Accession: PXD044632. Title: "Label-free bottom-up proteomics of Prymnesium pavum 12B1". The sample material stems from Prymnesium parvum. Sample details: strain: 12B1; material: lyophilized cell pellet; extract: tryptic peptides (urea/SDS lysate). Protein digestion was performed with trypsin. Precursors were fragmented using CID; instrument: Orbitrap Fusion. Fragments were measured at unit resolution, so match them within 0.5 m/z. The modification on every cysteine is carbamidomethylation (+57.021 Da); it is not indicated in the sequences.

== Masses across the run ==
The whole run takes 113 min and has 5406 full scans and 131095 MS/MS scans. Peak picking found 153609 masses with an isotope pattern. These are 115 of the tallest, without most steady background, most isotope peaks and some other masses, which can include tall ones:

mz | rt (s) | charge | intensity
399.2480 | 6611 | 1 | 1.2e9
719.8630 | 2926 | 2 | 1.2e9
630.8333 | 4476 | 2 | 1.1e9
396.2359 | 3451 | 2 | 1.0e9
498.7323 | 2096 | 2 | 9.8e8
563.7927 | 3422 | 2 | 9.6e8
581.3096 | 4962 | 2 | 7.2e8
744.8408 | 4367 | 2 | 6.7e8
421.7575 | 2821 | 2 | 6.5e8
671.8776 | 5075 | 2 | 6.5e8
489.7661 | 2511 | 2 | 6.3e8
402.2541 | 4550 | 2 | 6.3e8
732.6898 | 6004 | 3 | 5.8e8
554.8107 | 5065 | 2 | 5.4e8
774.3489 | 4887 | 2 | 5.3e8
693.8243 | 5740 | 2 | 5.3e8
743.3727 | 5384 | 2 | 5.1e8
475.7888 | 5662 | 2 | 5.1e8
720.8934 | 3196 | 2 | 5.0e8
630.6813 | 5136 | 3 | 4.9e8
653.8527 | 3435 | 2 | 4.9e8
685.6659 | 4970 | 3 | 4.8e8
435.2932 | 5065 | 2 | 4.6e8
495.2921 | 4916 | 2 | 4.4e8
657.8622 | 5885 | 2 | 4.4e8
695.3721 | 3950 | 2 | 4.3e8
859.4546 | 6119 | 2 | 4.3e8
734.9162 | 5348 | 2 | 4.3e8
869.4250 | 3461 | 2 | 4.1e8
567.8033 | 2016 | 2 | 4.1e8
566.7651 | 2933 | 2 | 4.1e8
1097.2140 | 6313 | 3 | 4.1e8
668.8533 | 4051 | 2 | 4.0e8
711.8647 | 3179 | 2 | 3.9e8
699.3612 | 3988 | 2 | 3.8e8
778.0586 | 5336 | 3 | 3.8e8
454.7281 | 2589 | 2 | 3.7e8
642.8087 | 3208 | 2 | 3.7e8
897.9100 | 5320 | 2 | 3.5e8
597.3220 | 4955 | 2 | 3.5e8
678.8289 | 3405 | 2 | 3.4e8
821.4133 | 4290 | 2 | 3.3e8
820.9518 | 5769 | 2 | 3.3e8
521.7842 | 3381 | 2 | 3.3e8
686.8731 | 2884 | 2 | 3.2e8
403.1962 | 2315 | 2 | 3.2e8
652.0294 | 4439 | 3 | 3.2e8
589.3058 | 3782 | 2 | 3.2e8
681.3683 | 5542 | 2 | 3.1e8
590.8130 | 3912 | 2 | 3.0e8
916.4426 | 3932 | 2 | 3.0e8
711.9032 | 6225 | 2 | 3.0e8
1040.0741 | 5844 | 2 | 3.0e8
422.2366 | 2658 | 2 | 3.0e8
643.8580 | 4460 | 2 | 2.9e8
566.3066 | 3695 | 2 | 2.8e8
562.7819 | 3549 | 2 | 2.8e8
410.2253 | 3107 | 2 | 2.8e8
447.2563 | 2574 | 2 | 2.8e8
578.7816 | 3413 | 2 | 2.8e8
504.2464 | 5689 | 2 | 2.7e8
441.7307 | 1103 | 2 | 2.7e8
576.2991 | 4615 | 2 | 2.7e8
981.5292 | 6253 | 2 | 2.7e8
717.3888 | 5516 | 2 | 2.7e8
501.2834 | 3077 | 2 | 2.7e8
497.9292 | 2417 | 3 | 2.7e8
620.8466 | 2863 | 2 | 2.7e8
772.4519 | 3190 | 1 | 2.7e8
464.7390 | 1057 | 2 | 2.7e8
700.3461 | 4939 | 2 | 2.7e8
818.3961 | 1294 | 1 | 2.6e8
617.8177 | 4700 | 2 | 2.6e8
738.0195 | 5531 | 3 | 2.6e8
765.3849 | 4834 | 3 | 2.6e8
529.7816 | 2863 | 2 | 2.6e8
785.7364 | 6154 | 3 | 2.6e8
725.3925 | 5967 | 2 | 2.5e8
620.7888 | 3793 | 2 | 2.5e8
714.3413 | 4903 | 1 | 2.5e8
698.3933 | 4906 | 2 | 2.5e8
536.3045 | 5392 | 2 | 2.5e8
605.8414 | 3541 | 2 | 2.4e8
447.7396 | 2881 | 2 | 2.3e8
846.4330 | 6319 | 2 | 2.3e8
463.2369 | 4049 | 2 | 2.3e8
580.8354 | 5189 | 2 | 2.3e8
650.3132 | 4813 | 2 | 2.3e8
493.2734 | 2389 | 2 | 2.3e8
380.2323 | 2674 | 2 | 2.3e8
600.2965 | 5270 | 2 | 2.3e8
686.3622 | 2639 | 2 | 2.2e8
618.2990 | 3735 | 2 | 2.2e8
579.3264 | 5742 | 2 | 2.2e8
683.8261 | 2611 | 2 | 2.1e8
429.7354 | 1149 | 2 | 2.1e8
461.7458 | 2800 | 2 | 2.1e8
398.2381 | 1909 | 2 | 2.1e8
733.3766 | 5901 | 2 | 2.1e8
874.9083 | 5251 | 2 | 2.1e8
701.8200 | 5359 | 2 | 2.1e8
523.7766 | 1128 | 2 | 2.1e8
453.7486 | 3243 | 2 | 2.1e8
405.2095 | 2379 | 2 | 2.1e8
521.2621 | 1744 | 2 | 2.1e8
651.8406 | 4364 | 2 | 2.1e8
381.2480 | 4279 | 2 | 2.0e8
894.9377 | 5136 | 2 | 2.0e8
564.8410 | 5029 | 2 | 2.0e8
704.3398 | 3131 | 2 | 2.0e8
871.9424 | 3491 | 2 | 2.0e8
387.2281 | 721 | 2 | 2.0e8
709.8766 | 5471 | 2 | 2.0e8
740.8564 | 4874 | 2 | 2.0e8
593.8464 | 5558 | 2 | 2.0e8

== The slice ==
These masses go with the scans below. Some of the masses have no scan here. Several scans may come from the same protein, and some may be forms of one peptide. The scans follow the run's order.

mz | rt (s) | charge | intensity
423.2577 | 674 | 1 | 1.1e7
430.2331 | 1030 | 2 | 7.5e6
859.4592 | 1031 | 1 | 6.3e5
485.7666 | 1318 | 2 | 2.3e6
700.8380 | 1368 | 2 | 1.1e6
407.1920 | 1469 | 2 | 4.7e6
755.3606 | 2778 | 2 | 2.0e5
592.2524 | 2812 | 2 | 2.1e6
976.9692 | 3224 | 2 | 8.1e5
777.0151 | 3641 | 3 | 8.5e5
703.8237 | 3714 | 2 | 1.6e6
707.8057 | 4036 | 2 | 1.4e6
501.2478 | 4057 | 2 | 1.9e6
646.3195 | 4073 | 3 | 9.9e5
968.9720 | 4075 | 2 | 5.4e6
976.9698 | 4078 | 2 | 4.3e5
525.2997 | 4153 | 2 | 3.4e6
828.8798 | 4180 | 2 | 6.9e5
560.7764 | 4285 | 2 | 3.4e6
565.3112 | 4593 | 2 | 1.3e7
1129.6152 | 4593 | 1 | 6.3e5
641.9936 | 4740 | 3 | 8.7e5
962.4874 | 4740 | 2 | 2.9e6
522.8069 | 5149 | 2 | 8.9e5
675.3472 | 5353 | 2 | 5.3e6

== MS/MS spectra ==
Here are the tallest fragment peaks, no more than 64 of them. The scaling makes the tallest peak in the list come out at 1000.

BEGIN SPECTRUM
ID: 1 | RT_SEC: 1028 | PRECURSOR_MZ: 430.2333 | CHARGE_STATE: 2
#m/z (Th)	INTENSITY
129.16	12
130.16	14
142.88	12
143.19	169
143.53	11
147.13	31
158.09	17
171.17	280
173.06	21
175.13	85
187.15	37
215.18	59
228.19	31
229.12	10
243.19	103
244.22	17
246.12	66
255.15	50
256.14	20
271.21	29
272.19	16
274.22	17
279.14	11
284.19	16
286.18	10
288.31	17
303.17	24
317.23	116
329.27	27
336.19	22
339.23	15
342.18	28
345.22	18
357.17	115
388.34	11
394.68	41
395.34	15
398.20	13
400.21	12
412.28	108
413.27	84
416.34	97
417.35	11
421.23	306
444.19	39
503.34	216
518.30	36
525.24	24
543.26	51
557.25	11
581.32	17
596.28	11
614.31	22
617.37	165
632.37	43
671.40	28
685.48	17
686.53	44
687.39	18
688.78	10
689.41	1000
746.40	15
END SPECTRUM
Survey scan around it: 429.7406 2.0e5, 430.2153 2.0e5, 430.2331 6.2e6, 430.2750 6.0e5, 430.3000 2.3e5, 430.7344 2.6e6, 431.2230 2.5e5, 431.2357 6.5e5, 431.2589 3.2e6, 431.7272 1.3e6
Ions assigned:
  175.13 y1 +R
  246.12 y2 +A
  317.23 y3 +A
  416.34 y4 +V
  503.34 y5 +S
  632.37 y6 +E
  689.41 y7 +G
  394.68 y8++ +V
  171.17 b2 +AV
  357.17 b4 +GE
  444.19 b5 +S
  543.26 b6 +V
  243.19 y5-H2O++
  671.40 y7-H2O
  525.24 b6-H2O
  143.19 a2
  329.27 a4
  421.23 prec-H2O++
  417.35 y4 M+1
First choice: AVGESVAAR (99%)
Source protein: Arp2/3 complex 34 kDa subunit (AB1Y20_023017, A0AB34JCU1)

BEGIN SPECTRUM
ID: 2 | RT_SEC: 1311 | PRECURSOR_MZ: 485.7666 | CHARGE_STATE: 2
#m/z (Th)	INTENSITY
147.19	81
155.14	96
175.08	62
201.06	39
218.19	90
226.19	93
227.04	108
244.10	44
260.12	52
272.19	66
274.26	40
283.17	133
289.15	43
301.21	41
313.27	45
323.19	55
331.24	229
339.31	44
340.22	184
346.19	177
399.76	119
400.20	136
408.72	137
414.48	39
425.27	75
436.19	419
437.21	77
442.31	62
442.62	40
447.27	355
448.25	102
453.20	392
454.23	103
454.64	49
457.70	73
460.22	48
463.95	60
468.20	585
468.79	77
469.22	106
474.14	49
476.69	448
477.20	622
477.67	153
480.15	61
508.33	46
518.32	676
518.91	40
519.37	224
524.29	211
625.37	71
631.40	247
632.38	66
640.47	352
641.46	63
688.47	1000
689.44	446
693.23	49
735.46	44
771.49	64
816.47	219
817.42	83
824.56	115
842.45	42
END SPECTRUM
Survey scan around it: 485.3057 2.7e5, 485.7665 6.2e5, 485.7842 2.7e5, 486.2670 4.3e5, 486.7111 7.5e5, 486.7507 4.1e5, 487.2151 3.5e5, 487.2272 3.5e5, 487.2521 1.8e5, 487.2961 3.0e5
Ions assigned:
  147.19 y1 +K
  218.19 y2 +A
  289.15 y3 +A
  346.19 y4 +G
  447.27 y5 +T
  518.32 y6 +A
  631.40 y7 +L
  688.47 y8 +G
  816.47 y9 +Q
  408.72 y9++
  155.14 b2 +GP
  283.17 b3 +Q
  340.22 b4 +G
  453.20 b5 +L
  524.29 b6 +A
  625.37 b7 +T
  824.56 b10 +GAA
  201.06 y2-NH3
  272.19 y3-NH3
  399.76 y9-H2O++
  323.19 b4-NH3
  735.46 b9-H2O
  425.27 a5
  477.20 prec-H2O++
  448.25 y5 M+1
  454.23 b5 M+1
  632.38 y7 M+1
  689.44 y8 M+1
  817.42 y9 M+1
First choice: GPQGLATGAAK (99%)
Source protein: Signal recognition particle subunit SRP72 (AB1Y20_009871, A0AB34K233)

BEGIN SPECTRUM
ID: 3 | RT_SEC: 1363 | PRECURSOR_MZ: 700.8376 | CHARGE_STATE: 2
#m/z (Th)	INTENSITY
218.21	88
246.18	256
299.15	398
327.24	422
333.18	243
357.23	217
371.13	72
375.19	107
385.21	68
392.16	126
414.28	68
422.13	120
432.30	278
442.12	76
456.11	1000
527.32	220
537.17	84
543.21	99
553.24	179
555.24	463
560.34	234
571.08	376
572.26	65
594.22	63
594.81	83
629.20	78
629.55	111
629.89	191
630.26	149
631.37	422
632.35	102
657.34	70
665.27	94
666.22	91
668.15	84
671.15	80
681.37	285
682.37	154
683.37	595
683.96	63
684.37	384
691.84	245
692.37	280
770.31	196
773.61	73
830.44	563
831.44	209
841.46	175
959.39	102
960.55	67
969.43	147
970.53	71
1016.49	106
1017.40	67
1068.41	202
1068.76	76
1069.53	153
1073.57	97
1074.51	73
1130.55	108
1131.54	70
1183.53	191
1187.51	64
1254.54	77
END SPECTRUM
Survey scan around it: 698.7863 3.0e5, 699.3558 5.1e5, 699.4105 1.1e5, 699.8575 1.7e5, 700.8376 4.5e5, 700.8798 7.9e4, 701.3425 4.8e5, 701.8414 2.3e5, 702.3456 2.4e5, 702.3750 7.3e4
Ions assigned:
  218.21 y2 +AK
  333.18 y3 +D
  432.30 y4 +V
  560.34 y5 +Q
  631.37 y6 +A
  773.61 y8 +AA
  830.44 y9 +G
  959.39 y10 +E
  1016.49 y11 +G
  1073.57 y12 +G
  537.17 y12++
  1130.55 y13 +G
  1187.51 y14 +G
  594.22 y14++
  629.89 y15++ +A
  665.27 y16++ +A
  385.21 b6
  442.12 b7 +G
  770.31 b11
  841.46 b12 +A
  969.43 b13 +Q
  1068.41 b14 +V
  1183.53 b15 +D
  1254.54 b16 +A
  553.24 b8-H2O
  681.37 b10-H2O
  357.23 a6
  543.21 a8 or y5-NH3
  691.84 prec-H2O++
  632.35 y6 M+1
  682.37 b10-H2O M+1
  831.44 y9 M+1
  960.55 y10 M+1
  970.53 b13 M+1
  1017.40 y11 M+1
  1074.51 y12 M+1
  1131.54 y13 M+1
First choice: AAAGGGGEGAAAQVDAK (99%)
Source protein: Ribosome maturation protein SBDS (AB1Y20_008298, A0AB34IWC2)

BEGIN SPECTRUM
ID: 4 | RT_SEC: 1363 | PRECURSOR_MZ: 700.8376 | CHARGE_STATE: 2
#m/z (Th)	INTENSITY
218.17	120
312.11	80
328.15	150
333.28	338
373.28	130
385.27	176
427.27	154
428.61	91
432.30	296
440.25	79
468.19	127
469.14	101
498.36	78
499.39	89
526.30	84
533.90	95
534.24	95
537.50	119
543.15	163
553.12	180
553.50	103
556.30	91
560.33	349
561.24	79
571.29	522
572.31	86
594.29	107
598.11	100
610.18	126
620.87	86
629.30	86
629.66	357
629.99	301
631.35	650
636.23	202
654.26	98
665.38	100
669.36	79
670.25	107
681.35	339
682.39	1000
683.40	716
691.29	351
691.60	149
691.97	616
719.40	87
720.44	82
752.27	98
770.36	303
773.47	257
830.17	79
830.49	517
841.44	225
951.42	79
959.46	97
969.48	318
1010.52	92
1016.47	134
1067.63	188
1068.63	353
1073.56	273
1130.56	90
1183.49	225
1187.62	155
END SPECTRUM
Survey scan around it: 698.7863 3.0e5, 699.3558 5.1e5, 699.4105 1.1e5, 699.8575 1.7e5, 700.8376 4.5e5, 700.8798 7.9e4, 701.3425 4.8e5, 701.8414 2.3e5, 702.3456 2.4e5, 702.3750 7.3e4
The same precursor as scan 3 and at about the same time. The peaks in common include scan 3's y11, y12, y12++, y13, y14, y14++, y15++ and y16++.
Ions assigned:
  218.17 y2 +AK
  333.28 y3 +D
  432.30 y4 +V
  560.33 y5 +Q
  631.35 y6 +A
  773.47 y8 +AA
  830.49 y9 +G
  959.46 y10 +E
  1016.47 y11 +G
  1073.56 y12 +G
  537.50 y12++
  1130.56 y13 +G
  1187.62 y14 +G
  594.29 y14++
  629.66 y15++ +A
  665.38 y16++ +A
  328.15 b5
  385.27 b6 +G
  571.29 b8 +GE
  770.36 b11 +GAA
  841.44 b12 +A
  969.48 b13 +Q
  1068.63 b14 +V
  1183.49 b15 +D
  681.35 b10-H2O
  951.42 b13-H2O
  691.97 prec-H2O++
  561.24 y5 M+1
  572.31 b8 M+1
First choice: AAAGGGGEGAAAQVDAK (99%)
Source protein: Ribosome maturation protein SBDS (AB1Y20_008298, A0AB34IWC2)

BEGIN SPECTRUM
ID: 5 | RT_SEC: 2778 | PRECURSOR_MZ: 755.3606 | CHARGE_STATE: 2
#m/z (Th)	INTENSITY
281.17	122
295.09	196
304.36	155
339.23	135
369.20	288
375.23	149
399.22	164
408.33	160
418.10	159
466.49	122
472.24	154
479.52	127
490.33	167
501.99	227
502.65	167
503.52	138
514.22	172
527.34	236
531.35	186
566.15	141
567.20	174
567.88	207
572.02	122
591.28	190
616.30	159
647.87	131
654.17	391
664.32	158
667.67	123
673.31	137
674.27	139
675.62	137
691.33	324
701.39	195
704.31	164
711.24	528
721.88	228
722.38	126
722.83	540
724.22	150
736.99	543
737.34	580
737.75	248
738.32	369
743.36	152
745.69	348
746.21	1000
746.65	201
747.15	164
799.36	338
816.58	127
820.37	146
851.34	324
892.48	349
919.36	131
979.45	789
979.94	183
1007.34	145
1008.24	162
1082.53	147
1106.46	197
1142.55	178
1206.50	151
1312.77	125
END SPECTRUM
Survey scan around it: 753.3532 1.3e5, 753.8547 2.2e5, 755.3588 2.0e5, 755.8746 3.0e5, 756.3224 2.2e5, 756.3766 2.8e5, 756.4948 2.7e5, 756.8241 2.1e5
Ions assigned:
  375.23 y3 +AER
  591.28 y5 +TD
  738.32 y6 +M(ox)
  851.34 y7 +I
  979.45 y8 +Q
  654.17 y11++ +TNI
  418.10 b4
  531.35 b5 +I
  919.36 b8 +QIM(ox)
  472.24 y4-H2O
  514.22 b5-NH3
  490.33 y4 or y8++
  1206.50 y10 or b11
  746.21 prec-H2O++
First choice: TTTNIQIM(ox)TDAER (99%)
Source protein: Signal recognition particle subunit SRP72 (AB1Y20_009871, A0AB34K233)

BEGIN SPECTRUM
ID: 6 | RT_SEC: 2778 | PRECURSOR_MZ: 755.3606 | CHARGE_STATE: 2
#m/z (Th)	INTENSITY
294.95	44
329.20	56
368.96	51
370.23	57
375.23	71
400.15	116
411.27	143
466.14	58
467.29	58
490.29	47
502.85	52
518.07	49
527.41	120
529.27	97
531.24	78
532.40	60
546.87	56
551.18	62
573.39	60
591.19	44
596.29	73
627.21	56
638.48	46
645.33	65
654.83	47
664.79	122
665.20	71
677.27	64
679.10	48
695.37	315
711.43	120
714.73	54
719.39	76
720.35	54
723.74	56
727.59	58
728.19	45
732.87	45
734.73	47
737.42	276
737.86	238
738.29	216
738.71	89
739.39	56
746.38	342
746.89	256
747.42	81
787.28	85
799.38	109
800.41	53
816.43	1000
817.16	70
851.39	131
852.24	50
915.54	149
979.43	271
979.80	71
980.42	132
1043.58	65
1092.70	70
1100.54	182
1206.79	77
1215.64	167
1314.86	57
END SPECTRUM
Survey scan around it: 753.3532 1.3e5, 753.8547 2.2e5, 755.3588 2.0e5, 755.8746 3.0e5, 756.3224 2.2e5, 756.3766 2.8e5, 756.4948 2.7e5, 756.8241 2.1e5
Same precursor as scan 5 and at about the same time. Recurring here: scan 5's b5, y3, y5, y7 and y8.
Ions assigned:
  375.23 y3 +AER
  591.19 y5 +TD
  851.39 y7 +IM(ox)
  979.43 y8 +Q
  1092.70 y9 +I
  546.87 y9++
  531.24 b5
  573.39 y5-H2O
  400.15 b4-H2O
  746.38 prec-H2O++
  852.24 y7 M+1
First choice: TTTNIQIM(ox)TDAER (99%)
Source protein: Signal recognition particle subunit SRP72 (AB1Y20_009871, A0AB34K233)

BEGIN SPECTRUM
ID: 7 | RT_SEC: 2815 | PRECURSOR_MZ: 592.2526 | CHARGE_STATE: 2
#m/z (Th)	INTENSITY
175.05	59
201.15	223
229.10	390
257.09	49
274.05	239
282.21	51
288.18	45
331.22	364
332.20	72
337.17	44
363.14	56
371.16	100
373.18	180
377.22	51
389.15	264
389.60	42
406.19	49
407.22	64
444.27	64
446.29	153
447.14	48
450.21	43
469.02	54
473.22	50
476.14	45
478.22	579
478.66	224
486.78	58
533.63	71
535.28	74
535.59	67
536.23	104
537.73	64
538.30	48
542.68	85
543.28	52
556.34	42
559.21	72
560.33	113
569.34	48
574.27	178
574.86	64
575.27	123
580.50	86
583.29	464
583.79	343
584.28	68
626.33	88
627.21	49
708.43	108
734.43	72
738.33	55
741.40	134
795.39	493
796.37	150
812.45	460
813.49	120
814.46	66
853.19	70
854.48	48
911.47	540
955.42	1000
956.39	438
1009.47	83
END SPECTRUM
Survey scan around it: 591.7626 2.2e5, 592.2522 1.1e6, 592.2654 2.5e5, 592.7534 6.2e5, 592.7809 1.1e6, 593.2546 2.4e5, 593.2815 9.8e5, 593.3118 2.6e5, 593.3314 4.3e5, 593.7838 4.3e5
Ions assigned:
  175.05 y1 +R
  331.22 y3 +GV
  446.29 y4 +D
  708.43 y6 +DF
  795.39 y7 +S
  955.42 y8 +C
  478.22 y8++
  542.68 y9++ +E
  229.10 b2 +VE
  389.15 b3 +C
  476.14 b4 +S
  738.33 b6 +DF
  853.19 b7 +D
  1009.47 b9 +GV
  257.09 y2-NH3
  371.16 b3-H2O
  201.15 a2
  583.29 prec-H2O++
  447.14 y4 M+1
  796.37 y7 M+1
  956.39 y8 M+1
First choice: VECSDFDGVR (99%)
Source protein: Arp2/3 complex 34 kDa subunit (AB1Y20_023017, A0AB34JCU1)

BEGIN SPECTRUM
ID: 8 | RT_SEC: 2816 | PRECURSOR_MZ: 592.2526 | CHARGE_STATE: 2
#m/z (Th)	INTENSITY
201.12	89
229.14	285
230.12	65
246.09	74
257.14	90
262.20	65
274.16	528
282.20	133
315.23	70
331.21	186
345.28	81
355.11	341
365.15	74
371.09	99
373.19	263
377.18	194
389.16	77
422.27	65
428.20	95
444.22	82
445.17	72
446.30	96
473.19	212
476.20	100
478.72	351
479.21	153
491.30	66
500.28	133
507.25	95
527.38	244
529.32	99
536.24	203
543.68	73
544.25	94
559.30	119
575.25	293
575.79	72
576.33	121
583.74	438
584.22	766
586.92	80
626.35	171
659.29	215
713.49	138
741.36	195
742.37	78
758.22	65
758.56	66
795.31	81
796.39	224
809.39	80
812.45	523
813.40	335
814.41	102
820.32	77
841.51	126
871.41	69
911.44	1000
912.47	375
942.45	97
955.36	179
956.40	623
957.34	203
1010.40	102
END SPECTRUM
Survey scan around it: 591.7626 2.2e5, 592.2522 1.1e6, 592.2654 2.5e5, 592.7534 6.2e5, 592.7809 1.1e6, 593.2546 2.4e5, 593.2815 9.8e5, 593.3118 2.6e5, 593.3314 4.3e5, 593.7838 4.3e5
The same precursor as scan 7 and at about the same time. Shared peaks include scan 7's b2, b3, b4, y3, y4, y7 and y8.
Ions assigned:
  274.16 y2 +VR
  331.21 y3 +G
  446.30 y4 +D
  355.11 y6++ +DF
  795.31 y7 +S
  955.36 y8 +C
  229.14 b2 +VE
  389.16 b3 +C
  476.20 b4 +S
  257.14 y2-NH3
  428.20 y4-H2O
  575.25 y5-H2O
  371.09 b3-H2O
  201.12 a2
  584.22 prec-NH3++
First choice: VECSDFDGVR (99%)
Source protein: Arp2/3 complex 34 kDa subunit (AB1Y20_023017, A0AB34JCU1)

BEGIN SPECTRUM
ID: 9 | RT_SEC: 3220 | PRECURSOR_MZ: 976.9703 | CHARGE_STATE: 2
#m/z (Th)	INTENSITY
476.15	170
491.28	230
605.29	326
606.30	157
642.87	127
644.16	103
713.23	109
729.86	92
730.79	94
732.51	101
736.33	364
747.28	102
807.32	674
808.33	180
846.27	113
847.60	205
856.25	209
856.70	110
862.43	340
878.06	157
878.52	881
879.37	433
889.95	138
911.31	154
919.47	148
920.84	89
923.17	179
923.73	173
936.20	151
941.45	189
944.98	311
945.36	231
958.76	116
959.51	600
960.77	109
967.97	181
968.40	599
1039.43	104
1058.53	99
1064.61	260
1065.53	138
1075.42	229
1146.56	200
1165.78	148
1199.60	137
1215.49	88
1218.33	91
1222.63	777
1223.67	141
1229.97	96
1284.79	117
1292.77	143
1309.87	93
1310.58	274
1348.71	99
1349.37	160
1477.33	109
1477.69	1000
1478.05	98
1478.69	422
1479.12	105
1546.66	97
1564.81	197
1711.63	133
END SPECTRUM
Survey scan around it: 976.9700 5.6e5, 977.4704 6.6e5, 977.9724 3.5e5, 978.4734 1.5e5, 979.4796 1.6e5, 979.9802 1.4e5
Ions assigned:
  491.28 y5
  605.29 y6 +N
  736.33 y7 +M
  807.32 y8 +A
  878.52 y9 +A
  1064.61 y11 +SV
  1222.63 y13 +GT
  1477.69 y16 +PAS
  1564.81 y17 +S
  856.70 y18++ +M(ox)
  476.15 b4
  1075.42 b11
  1146.56 b12 +A
  1348.71 b14 +AM
  1058.53 b11-NH3
  1199.60 b13-H2O
  959.51 b10-NH3 or y10-H2O
  968.40 prec-H2O++
  606.30 y6 M+1
  808.33 y8 M+1
  879.37 y9 M+1
  1065.53 y11 M+1
  1223.67 y13 M+1
First choice: LQM(ox)SPASGTSVAAMNSGTVK (99%)
Source protein: AP-1 complex subunit gamma (AB1Y20_000295, A0AB34K4Y2)

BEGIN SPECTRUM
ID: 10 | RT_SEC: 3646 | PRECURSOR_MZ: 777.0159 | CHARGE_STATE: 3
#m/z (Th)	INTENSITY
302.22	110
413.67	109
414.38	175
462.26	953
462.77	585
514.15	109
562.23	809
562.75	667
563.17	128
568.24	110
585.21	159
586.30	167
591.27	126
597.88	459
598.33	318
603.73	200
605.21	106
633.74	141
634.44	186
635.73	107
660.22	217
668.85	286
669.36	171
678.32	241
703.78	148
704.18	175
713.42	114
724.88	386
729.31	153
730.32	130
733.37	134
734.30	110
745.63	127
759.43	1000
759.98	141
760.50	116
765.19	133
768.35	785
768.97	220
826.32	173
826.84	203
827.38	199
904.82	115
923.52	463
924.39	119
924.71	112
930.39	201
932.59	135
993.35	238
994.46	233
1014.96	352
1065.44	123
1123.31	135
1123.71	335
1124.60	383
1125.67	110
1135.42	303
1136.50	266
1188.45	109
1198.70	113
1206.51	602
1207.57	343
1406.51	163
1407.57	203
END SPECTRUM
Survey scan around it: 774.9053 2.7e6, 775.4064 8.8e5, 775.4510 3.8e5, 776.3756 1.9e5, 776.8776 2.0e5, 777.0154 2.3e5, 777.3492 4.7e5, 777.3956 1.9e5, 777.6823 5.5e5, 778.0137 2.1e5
Ions assigned:
  414.38 y4
  729.31 y7 +PSM
  923.52 y9 +PP
  462.26 y9++
  1123.71 y11 +P(ox)S
  562.23 y11++
  597.88 y12++ +A
  633.74 y13++ +A
  668.85 y14++ +A
  826.84 y17++ +PAM(ox)
  302.22 b3 +SDV
  591.27 b6 +SDS
  678.32 b7 +S
  993.35 b10 +PAM(ox)
  1135.42 b12 +AA
  568.24 b12++
  1206.51 b13 +A
  603.73 b13++
  1406.51 b15 +P(ox)S
  704.18 b15++
  924.39 y9 M+1
  1136.50 b12 M+1
  1207.57 b13 M+1
First choice: SDVSDSSPAM(ox)AAAP(ox)SPPPSMPAAR (75%); else SDVSDSSPAM(ox)AAAPSPPPSM(ox)PAAR (15%)
The site of the modification is ambiguous.
Source protein: AP-1 complex subunit gamma (AB1Y20_000295, A0AB34K4Y2)

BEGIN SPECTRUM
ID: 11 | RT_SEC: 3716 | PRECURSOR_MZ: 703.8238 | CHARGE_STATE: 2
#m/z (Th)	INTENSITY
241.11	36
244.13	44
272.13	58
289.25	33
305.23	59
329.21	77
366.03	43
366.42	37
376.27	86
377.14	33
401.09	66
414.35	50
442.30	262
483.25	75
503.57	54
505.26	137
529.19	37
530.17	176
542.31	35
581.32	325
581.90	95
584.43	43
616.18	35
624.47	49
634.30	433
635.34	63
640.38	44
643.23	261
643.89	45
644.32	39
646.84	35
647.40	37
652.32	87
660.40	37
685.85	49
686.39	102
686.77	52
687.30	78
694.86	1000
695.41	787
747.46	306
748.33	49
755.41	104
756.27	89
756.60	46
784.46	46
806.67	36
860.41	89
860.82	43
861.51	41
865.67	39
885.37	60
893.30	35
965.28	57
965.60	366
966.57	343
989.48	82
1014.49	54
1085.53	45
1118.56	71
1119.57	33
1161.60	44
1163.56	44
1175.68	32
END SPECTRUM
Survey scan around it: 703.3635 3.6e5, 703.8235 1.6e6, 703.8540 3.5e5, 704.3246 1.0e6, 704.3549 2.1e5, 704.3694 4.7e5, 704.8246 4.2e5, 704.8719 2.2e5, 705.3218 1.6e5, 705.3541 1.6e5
Ions assigned:
  305.23 y3 +ASK
  376.27 y4 +A
  505.26 y5 +E
  634.30 y6 +E
  747.46 y7 +L
  860.41 y8 +L
  989.48 y9 +E
  1118.56 y10 +E
  660.40 b5
  272.13 b2-NH3
  401.09 b3-NH3
  529.19 b4-H2O
  530.17 b4-NH3
  643.23 b5-NH3
  755.41 b6-H2O
  885.37 b7-NH3
  1014.49 b8-NH3
  1085.53 b9-NH3
  694.86 prec-H2O++
  635.34 y6 M+1
  748.33 y7 M+1
  1119.57 y10 M+1
First choice: QCEELLEEAASK (99%)
Source protein: Signal recognition particle subunit SRP72 (AB1Y20_009871, A0AB34K233)

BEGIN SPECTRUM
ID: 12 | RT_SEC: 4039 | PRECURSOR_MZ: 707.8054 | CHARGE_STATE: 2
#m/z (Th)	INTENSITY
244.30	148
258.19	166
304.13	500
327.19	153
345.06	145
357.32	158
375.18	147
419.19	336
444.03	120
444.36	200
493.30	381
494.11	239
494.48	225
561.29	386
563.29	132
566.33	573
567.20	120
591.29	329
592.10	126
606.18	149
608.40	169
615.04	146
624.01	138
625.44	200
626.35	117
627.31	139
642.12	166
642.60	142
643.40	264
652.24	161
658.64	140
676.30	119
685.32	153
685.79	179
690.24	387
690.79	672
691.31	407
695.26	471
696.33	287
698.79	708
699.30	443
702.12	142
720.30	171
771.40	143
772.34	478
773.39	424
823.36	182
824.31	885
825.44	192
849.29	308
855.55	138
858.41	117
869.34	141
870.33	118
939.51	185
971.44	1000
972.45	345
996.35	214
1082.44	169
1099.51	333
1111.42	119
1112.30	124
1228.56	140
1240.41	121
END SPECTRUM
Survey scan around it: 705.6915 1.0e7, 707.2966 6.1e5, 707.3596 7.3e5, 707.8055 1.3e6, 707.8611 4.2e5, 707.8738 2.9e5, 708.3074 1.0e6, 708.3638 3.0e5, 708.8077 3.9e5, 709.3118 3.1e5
Ions assigned:
  304.13 y2 +ER
  419.19 y3 +D
  566.33 y4 +F
  695.26 y5 +E
  824.31 y6 +E
  971.44 y7 +F
  1099.51 y8 +Q
  1228.56 y9 +E
  615.04 y9++
  444.36 b4
  591.29 b5 +F
  720.30 b6 +E
  849.29 b7 +E
  996.35 b8 +F
  1111.42 b9 +D
  1240.41 b10 +E
  1082.44 y8-NH3
  563.29 a5
  698.79 prec-H2O++
  567.20 y4 M+1
  592.10 b5 M+1
  825.44 y6 M+1
  972.45 y7 M+1
First choice: VSEQFEEFDER (99%)
Source protein: FAD synthase (AB1Y20_022838, A0AB34JCN1)

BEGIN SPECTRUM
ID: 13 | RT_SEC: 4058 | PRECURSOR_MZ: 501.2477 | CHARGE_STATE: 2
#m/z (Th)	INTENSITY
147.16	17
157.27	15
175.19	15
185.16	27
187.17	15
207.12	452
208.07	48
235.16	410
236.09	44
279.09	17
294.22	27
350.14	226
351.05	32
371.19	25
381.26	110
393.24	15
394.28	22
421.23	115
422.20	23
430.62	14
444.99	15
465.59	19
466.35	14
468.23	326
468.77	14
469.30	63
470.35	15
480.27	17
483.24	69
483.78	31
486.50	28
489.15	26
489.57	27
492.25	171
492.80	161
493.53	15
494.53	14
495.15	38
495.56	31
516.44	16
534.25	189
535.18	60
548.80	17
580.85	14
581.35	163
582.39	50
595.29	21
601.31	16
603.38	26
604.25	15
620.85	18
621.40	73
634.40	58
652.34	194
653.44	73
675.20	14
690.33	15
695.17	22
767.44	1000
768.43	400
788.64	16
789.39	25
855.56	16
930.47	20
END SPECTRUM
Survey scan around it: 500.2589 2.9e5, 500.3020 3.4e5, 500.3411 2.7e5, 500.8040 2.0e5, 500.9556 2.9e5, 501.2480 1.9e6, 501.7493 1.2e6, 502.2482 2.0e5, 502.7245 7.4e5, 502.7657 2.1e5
Ions assigned:
  147.16 y1 +K
  294.22 y2 +F
  381.26 y3 +S
  468.23 y4 +S
  581.35 y5 +L
  652.34 y6 +A
  767.44 y7 +D
  930.47 y8 +Y
  235.16 b2 +AY
  350.14 b3 +D
  421.23 b4 +A
  534.25 b5 +L
  621.40 b6 +S
  634.40 y6-H2O
  603.38 b6-H2O
  207.12 a2
  492.25 prec-H2O++
  351.05 b3 M+1
  422.20 b4 M+1
  535.18 b5 M+1
  582.39 y5 M+1
  653.44 y6 M+1
  768.43 y7 M+1
First choice: AYDALSSFK (99%)
Source protein: Signal recognition particle subunit SRP72 (AB1Y20_009871, A0AB34K233)

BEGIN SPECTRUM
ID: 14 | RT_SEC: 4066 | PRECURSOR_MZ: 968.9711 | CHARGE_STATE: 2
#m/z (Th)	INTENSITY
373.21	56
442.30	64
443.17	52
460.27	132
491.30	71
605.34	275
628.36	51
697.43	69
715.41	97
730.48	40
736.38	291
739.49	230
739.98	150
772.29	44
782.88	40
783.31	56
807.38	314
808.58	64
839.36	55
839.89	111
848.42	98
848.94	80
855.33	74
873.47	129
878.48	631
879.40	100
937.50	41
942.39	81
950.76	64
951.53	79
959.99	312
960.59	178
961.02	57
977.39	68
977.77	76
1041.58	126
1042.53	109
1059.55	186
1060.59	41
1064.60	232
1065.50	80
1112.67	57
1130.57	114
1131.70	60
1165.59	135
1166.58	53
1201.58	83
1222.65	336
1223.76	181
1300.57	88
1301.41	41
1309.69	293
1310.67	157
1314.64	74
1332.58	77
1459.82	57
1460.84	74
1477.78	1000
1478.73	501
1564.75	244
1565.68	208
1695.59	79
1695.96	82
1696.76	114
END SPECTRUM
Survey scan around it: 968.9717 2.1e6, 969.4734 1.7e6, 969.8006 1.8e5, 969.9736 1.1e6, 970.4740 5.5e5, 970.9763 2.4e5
Relative to scan 9, this peptide measures about 16.00 Da lighter. Recurring here: scan 9's y6, y7, y8, y9, y11, y13, y16 and y17. Shifted by that mass, divided by the ion's charge: scan 9's b4 to 460.27, b11 to 1059.55, b12 to 1130.57, b14 to 1332.58, y18++ to 848.42.
Ions assigned:
  491.30 y5
  605.34 y6 +N
  736.38 y7 +M
  807.38 y8 +A
  878.48 y9 +A
  1064.60 y11 +SV
  1165.59 y12 +T
  1222.65 y13 +G
  1309.69 y14 +S
  1477.78 y16 +PA
  739.49 y16++
  1564.75 y17 +S
  782.88 y17++
  1695.96 y18 +M
  848.42 y18++
  373.21 b3 +LQM
  460.27 b4 +S
  628.36 b6 +PA
  715.41 b7 +S
  772.29 b8 +G
  873.47 b9 +T
  1059.55 b11 +SV
  1130.57 b12 +A
  1201.58 b13 +A
  1332.58 b14 +M
  1459.82 y16-H2O
  1460.84 y16-NH3
  730.48 y16-H2O++
  442.30 b4-H2O
  697.43 b7-H2O
  855.33 b9-H2O
  942.39 b10-H2O
  1041.58 b11-H2O
  1112.67 b12-H2O
  1314.64 b14-H2O
  959.99 prec-H2O++
  808.58 y8 M+1
  879.40 y9 M+1
  1060.59 b11 M+1
  1065.50 y11 M+1
  1131.70 b12 M+1
  1166.58 y12 M+1
  1223.76 y13 M+1
  1310.67 y14 M+1
  1478.73 y16 M+1
  1565.68 y17 M+1
First choice: LQMSPASGTSVAAMNSGTVK (99%)
Source protein: AP-1 complex subunit gamma (AB1Y20_000295, A0AB34K4Y2)

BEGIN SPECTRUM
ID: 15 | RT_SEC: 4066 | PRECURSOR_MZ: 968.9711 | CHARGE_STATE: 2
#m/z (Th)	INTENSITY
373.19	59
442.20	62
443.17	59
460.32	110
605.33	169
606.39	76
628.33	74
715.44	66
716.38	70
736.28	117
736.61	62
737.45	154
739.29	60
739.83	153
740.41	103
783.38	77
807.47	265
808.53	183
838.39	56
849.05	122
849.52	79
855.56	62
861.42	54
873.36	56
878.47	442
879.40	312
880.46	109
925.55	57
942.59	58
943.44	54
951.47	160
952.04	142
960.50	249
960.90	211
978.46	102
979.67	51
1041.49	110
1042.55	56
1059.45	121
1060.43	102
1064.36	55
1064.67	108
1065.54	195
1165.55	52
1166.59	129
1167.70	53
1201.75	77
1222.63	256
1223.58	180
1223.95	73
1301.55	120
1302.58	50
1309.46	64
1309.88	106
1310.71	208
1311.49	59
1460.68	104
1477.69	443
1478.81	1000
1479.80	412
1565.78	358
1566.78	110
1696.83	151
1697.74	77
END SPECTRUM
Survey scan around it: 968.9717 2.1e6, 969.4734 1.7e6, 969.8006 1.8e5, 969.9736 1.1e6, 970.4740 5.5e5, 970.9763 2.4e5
The same precursor as scan 14 and at about the same time. Shared peaks include that scan's y6, y7, y8, y9, y11, y12, y13 and y16.
Ions assigned:
  605.33 y6
  736.28 y7 +M
  807.47 y8 +A
  878.47 y9 +A
  1064.67 y11 +SV
  1165.55 y12 +T
  1222.63 y13 +G
  1477.69 y16 +PAS
  783.38 y17++ +S
  373.19 b3 +LQM
  460.32 b4 +S
  628.33 b6 +PA
  715.44 b7 +S
  873.36 b9 +GT
  1059.45 b11 +SV
  1201.75 b13 +AA
  861.42 y9-NH3
  1460.68 y16-NH3
  442.20 b4-H2O
  855.56 b9-H2O
  942.59 b10-H2O
  1041.49 b11-H2O
  606.39 y6 M+1
  879.40 y9 M+1
  1060.43 b11 M+1
  1223.58 y13 M+1
First choice: LQMSPASGTSVAAMNSGTVK (99%)
Source protein: AP-1 complex subunit gamma (AB1Y20_000295, A0AB34K4Y2)

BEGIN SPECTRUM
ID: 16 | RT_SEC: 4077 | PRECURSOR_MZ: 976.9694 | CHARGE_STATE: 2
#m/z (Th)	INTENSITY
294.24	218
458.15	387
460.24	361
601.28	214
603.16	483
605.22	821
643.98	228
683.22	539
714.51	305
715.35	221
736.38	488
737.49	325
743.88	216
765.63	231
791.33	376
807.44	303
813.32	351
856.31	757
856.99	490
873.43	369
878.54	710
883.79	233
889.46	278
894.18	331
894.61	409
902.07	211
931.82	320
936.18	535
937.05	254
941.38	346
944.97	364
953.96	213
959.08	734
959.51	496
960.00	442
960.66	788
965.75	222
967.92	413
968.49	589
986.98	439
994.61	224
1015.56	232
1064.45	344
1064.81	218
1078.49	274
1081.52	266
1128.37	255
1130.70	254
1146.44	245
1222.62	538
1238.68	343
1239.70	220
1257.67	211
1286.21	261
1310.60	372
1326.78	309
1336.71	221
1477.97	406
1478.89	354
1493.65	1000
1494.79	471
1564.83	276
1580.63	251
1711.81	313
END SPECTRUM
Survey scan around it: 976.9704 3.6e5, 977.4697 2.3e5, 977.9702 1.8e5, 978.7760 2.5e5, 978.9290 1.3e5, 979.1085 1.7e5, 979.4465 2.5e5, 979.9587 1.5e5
The same precursor as scan 9, but 14 min later. Shared peaks include scan 9's y7, y8, y9, y11, y13, y16, y17 and y18++.
Ions assigned:
  605.22 y6
  736.38 y7 +M
  807.44 y8 +A
  878.54 y9 +A
  1064.45 y11 +SV
  1222.62 y13 +GT
  1477.97 y16 +PAS
  1564.83 y17 +S
  1711.81 y18 +M(ox)
  856.31 y18++
  889.46 b9
  1146.44 b12 +SVA
  458.15 b4-H2O
  1128.37 b12-H2O
  967.92 prec-H2O++
  1478.89 y16 M+1
First choice: LQM(ox)SPASGTSVAAMNSGTVK (99%)
Source protein: AP-1 complex subunit gamma (AB1Y20_000295, A0AB34K4Y2)

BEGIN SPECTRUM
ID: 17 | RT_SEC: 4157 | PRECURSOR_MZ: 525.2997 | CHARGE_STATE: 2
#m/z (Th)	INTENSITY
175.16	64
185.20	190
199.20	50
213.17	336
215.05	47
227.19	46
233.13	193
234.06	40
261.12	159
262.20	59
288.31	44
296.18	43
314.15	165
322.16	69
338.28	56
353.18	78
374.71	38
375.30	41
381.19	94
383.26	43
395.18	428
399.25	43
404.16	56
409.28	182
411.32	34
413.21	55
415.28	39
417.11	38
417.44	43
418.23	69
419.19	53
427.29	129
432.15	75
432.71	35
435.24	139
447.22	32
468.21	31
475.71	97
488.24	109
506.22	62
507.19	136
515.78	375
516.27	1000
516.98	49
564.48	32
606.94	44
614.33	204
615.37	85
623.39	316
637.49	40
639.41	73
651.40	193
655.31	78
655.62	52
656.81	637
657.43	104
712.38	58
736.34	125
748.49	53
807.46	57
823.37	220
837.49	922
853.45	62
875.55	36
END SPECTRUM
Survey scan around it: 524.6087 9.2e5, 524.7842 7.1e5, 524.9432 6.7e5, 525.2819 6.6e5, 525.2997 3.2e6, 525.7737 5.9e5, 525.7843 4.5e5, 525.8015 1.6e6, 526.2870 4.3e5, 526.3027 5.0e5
Ions assigned:
  175.16 y1 +R
  338.28 y2 +Y
  395.18 y3 +G
  623.39 y5 +VE
  736.34 y6 +L
  837.49 y7 +T
  475.71 y8++ +I
  213.17 b2 +VI
  314.15 b3 +T
  427.29 b4 +L
  655.31 b6 +VE
  712.38 b7 +G
  875.55 b8 +Y
  506.22 y4-H2O
  507.19 y4-NH3
  296.18 b3-H2O
  409.28 b4-H2O
  637.49 b6-H2O
  185.20 a2
  399.25 a4
  516.27 prec-H2O++
First choice: VITLVEGYR (99%)
Source protein: Arp2/3 complex 34 kDa subunit (AB1Y20_023017, A0AB34JCU1)

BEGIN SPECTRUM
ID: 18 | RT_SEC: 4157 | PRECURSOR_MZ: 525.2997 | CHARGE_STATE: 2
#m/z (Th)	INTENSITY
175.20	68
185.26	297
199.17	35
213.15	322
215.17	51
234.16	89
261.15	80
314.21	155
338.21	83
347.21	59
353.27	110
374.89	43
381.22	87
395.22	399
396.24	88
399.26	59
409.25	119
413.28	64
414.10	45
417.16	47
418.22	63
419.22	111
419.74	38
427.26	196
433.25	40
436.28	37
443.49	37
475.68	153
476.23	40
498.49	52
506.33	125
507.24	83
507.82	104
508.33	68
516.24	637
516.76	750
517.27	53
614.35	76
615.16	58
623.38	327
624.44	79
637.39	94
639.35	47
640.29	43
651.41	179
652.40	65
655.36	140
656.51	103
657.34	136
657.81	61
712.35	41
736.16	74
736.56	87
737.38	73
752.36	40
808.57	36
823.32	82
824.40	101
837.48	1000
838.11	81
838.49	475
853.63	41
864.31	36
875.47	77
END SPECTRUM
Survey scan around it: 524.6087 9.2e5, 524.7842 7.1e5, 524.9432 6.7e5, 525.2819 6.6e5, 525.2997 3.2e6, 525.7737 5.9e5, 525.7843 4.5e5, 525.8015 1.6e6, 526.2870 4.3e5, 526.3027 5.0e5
Same precursor as scan 17 and at about the same time. Recurring here: that scan's b6, b7, b8, y1, y2, y3, y5 and y7.
Ions assigned:
  175.20 y1 +R
  338.21 y2 +Y
  395.22 y3 +G
  623.38 y5 +VE
  837.48 y7 +TL
  419.22 y7++
  213.15 b2 +VI
  314.21 b3 +T
  427.26 b4 +L
  655.36 b6 +VE
  712.35 b7 +G
  875.47 b8 +Y
  506.33 y4-H2O
  409.25 b4-H2O
  637.39 b6-H2O
  185.26 a2
  399.26 a4
  516.24 prec-H2O++
  396.24 y3 M+1
  624.44 y5 M+1
First choice: VITLVEGYR (99%)
Source protein: Arp2/3 complex 34 kDa subunit (AB1Y20_023017, A0AB34JCU1)

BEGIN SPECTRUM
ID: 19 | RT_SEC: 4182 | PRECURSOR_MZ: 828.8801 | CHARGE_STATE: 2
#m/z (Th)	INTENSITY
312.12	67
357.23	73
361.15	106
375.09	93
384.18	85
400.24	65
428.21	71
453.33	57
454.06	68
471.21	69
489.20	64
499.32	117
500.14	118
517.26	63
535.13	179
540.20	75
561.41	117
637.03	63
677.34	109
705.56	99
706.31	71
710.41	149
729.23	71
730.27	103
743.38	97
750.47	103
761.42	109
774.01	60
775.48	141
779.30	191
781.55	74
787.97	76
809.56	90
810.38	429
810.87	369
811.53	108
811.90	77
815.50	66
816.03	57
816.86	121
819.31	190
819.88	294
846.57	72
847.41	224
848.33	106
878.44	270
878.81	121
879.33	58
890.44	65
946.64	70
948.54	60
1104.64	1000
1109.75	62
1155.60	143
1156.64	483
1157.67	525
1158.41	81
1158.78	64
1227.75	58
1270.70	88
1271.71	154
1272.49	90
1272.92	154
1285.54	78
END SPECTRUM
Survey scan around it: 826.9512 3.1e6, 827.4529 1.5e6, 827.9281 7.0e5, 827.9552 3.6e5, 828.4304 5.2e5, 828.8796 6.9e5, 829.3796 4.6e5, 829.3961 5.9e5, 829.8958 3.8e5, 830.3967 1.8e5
Ions assigned:
  361.15 y3 +TLK
  561.41 y5 +SL
  781.55 y7 +GY
  878.44 y8 +P
  1104.64 y10 +PE
  779.30 b7
  535.13 b5-H2O
  819.88 prec-H2O++
First choice: GM(ox)CSTPEPGYSLTLK (90%)
Source protein: Arp2/3 complex 34 kDa subunit (AB1Y20_023017, A0AB34JCU1)

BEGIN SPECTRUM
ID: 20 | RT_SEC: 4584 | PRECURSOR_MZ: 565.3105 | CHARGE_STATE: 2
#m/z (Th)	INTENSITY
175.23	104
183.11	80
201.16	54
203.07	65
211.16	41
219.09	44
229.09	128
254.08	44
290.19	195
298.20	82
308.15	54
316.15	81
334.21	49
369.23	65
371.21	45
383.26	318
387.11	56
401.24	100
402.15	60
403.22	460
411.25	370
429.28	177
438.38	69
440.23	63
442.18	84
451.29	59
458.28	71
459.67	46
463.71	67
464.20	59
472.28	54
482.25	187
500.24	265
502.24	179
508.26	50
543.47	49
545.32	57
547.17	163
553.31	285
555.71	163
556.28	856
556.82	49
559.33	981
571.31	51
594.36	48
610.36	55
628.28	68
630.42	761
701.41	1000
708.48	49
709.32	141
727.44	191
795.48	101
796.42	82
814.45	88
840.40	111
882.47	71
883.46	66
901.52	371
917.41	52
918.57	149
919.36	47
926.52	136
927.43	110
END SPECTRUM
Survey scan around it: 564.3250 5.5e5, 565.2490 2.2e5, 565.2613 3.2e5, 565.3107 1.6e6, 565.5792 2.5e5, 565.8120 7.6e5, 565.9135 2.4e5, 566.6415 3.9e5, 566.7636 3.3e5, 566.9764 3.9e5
Ions assigned:
  175.23 y1 +R
  290.19 y2 +D
  403.22 y3 +L
  502.24 y4 +V
  559.33 y5 +G
  630.42 y6 +A
  701.41 y7 +A
  814.45 y8 +I
  901.52 y9 +S
  451.29 y9++
  229.09 b2 +LD
  316.15 b3 +S
  429.28 b4 +I
  500.24 b5 +A
  571.31 b6 +A
  628.28 b7 +G
  727.44 b8 +V
  840.40 b9 +L
  211.16 b2-H2O
  298.20 b3-H2O
  411.25 b4-H2O
  482.25 b5-H2O
  553.31 b6-H2O
  610.36 b7-H2O
  709.32 b8-H2O
  201.16 a2
  401.24 a4
  472.28 a5
  556.28 prec-H2O++
First choice: LDSIAAGVLDR (99%)
Source protein: AP-1 complex subunit gamma (AB1Y20_000295, A0AB34K4Y2)

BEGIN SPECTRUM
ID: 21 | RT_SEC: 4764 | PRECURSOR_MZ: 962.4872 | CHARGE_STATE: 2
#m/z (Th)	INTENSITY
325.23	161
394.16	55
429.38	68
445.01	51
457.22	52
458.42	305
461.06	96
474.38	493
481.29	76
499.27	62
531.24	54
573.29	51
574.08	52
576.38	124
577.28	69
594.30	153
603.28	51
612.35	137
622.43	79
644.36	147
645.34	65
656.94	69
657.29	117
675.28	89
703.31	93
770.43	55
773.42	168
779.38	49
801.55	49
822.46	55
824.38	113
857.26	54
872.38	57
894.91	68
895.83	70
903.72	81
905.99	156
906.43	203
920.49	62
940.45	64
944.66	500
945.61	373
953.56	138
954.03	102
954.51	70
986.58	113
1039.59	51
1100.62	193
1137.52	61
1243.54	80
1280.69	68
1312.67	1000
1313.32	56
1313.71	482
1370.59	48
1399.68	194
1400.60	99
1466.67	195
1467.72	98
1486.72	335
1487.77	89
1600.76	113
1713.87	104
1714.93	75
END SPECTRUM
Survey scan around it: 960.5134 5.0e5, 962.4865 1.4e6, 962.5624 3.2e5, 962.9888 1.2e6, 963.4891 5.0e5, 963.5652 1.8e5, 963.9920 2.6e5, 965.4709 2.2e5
Ions assigned:
  458.42 y4
  573.29 y5 +D
  644.36 y6 +A
  773.42 y7 +E
  872.38 y8 +V
  986.58 y9 +N
  1100.62 y10 +N
  1312.67 y12 +PD
  657.29 y12++
  1399.68 y13 +S
  1486.72 y14 +S
  1600.76 y15 +N
  1713.87 y16 +L
  906.43 y17++ +P
  612.35 b6
  824.38 b8 +PD
  1280.69 b12
  1466.67 b14 +AD
  594.30 b6-H2O
  920.49 b9-H2O
  953.56 prec-H2O++
  645.34 y6 M+1
  1400.60 y13 M+1
  1467.72 b14 M+1
  1487.77 y14 M+1
  1714.93 y16 M+1
First choice: IPLNSSPDNNVEADALVR (99%)
Source protein: Arp2/3 complex 34 kDa subunit (AB1Y20_023017, A0AB34JCU1)

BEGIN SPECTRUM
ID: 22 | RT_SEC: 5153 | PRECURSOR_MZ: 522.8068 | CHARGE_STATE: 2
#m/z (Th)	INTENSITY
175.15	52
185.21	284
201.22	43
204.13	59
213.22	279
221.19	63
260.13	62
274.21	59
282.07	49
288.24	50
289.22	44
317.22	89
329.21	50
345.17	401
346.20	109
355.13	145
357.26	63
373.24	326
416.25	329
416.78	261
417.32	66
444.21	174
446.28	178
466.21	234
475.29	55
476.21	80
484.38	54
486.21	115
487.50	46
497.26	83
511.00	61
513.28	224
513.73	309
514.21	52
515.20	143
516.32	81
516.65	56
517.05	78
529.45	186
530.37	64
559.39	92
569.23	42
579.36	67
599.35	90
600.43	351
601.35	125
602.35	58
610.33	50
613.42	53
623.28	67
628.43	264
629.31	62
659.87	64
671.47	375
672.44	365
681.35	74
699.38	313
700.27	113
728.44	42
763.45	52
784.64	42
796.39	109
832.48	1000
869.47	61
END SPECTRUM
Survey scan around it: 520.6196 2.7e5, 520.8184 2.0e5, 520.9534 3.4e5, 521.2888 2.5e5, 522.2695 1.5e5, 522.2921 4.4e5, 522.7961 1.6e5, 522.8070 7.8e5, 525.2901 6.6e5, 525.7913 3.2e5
Ions assigned:
  204.13 y2 +GK
  317.22 y3 +L
  446.28 y4 +E
  559.39 y5 +I
  672.44 y6 +L
  832.48 y7 +C
  416.78 y7++
  466.21 y8++ +V
  213.22 b2 +LV
  373.24 b3 +C
  486.21 b4 +L
  599.35 b5 +I
  728.44 b6 +E
  355.13 b3-H2O
  185.21 a2
  345.17 a3
  513.73 prec-H2O++
First choice: LVCLIELGK (99%)
Source protein: Signal recognition particle subunit SRP72 (AB1Y20_009871, A0AB34K233)

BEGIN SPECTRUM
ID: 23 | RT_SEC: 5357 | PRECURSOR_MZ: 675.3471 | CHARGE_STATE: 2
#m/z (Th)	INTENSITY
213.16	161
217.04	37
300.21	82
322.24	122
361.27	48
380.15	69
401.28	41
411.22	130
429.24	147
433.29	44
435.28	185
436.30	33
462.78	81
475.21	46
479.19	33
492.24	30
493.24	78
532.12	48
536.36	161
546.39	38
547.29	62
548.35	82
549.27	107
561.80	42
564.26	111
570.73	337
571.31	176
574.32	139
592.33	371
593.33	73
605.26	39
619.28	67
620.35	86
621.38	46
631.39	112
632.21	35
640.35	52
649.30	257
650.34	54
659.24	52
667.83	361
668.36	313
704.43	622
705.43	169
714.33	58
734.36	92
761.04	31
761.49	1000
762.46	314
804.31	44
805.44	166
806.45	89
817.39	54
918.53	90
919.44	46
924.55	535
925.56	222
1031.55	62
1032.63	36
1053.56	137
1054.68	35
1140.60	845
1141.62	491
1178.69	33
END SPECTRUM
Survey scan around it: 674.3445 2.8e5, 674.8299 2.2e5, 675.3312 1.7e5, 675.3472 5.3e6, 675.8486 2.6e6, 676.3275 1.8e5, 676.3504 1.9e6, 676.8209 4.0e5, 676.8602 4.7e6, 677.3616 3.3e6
Ions assigned: none made
First choice: none found

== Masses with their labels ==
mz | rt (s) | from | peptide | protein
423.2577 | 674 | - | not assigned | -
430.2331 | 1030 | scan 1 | AVGESVAAR | Arp2/3 complex 34 kDa subunit (A0AB34JCU1)
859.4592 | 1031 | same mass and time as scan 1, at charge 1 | AVGESVAAR | Arp2/3 complex 34 kDa subunit (A0AB34JCU1)
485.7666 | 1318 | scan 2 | GPQGLATGAAK | Signal recognition particle subunit SRP72 (A0AB34K233)
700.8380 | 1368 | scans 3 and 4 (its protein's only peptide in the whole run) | AAAGGGGEGAAAQVDAK | Ribosome maturation protein SBDS (A0AB34IWC2) (rests on one peptide)
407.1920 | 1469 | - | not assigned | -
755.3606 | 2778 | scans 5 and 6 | TTTNIQIM(ox)TDAER | Signal recognition particle subunit SRP72 (A0AB34K233)
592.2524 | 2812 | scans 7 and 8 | VECSDFDGVR | Arp2/3 complex 34 kDa subunit (A0AB34JCU1)
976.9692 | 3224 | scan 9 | LQM(ox)SPASGTSVAAMNSGTVK | AP-1 complex subunit gamma (A0AB34K4Y2)
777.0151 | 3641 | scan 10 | SDVSDSSPAM(ox)AAAP(ox)SPPPSMPAAR (site uncertain) | AP-1 complex subunit gamma (A0AB34K4Y2)
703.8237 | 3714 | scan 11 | QCEELLEEAASK | Signal recognition particle subunit SRP72 (A0AB34K233)
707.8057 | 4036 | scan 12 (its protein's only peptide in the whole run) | VSEQFEEFDER | FAD synthase (A0AB34JCN1) (rests on one peptide)
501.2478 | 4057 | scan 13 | AYDALSSFK | Signal recognition particle subunit SRP72 (A0AB34K233)
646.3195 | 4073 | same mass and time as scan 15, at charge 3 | LQMSPASGTSVAAMNSGTVK | AP-1 complex subunit gamma (A0AB34K4Y2)
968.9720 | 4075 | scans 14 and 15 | LQMSPASGTSVAAMNSGTVK | AP-1 complex subunit gamma (A0AB34K4Y2)
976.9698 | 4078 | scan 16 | LQM(ox)SPASGTSVAAMNSGTVK | AP-1 complex subunit gamma (A0AB34K4Y2)
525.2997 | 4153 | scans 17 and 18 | VITLVEGYR | Arp2/3 complex 34 kDa subunit (A0AB34JCU1)
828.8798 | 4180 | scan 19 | GM(ox)CSTPEPGYSLTLK | Arp2/3 complex 34 kDa subunit (A0AB34JCU1)
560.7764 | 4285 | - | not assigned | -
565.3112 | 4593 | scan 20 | LDSIAAGVLDR | AP-1 complex subunit gamma (A0AB34K4Y2)
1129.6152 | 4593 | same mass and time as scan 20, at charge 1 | LDSIAAGVLDR | AP-1 complex subunit gamma (A0AB34K4Y2)
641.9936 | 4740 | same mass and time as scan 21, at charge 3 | IPLNSSPDNNVEADALVR | Arp2/3 complex 34 kDa subunit (A0AB34JCU1)
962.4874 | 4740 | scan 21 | IPLNSSPDNNVEADALVR | Arp2/3 complex 34 kDa subunit (A0AB34JCU1)
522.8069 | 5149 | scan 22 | LVCLIELGK | Signal recognition particle subunit SRP72 (A0AB34K233)
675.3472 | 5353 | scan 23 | not assigned | -

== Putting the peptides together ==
- Scans 1, 7, 8, 17, 18, 19 and 21: 5 peptides of Arp2/3 complex 34 kDa subunit (AB1Y20_023017, A0AB34JCU1). These scans cover residues 17-25, 38-47, 85-117 and 252-260 of its 313 residues.
- Scans 2, 5, 6, 11, 13 and 22: 5 peptides of Signal recognition particle subunit SRP72 (AB1Y20_009871, A0AB34K233). These scans cover residues 47-55, 242-250, 351-362, 591-601 and 606-618 of its 656 residues.
- Scans 9, 10, 14, 15, 16 and 20: 3 peptides of AP-1 complex subunit gamma (AB1Y20_000295, A0AB34K4Y2). These scans cover residues 573-583, 603-626 and 761-780 of its 823 residues.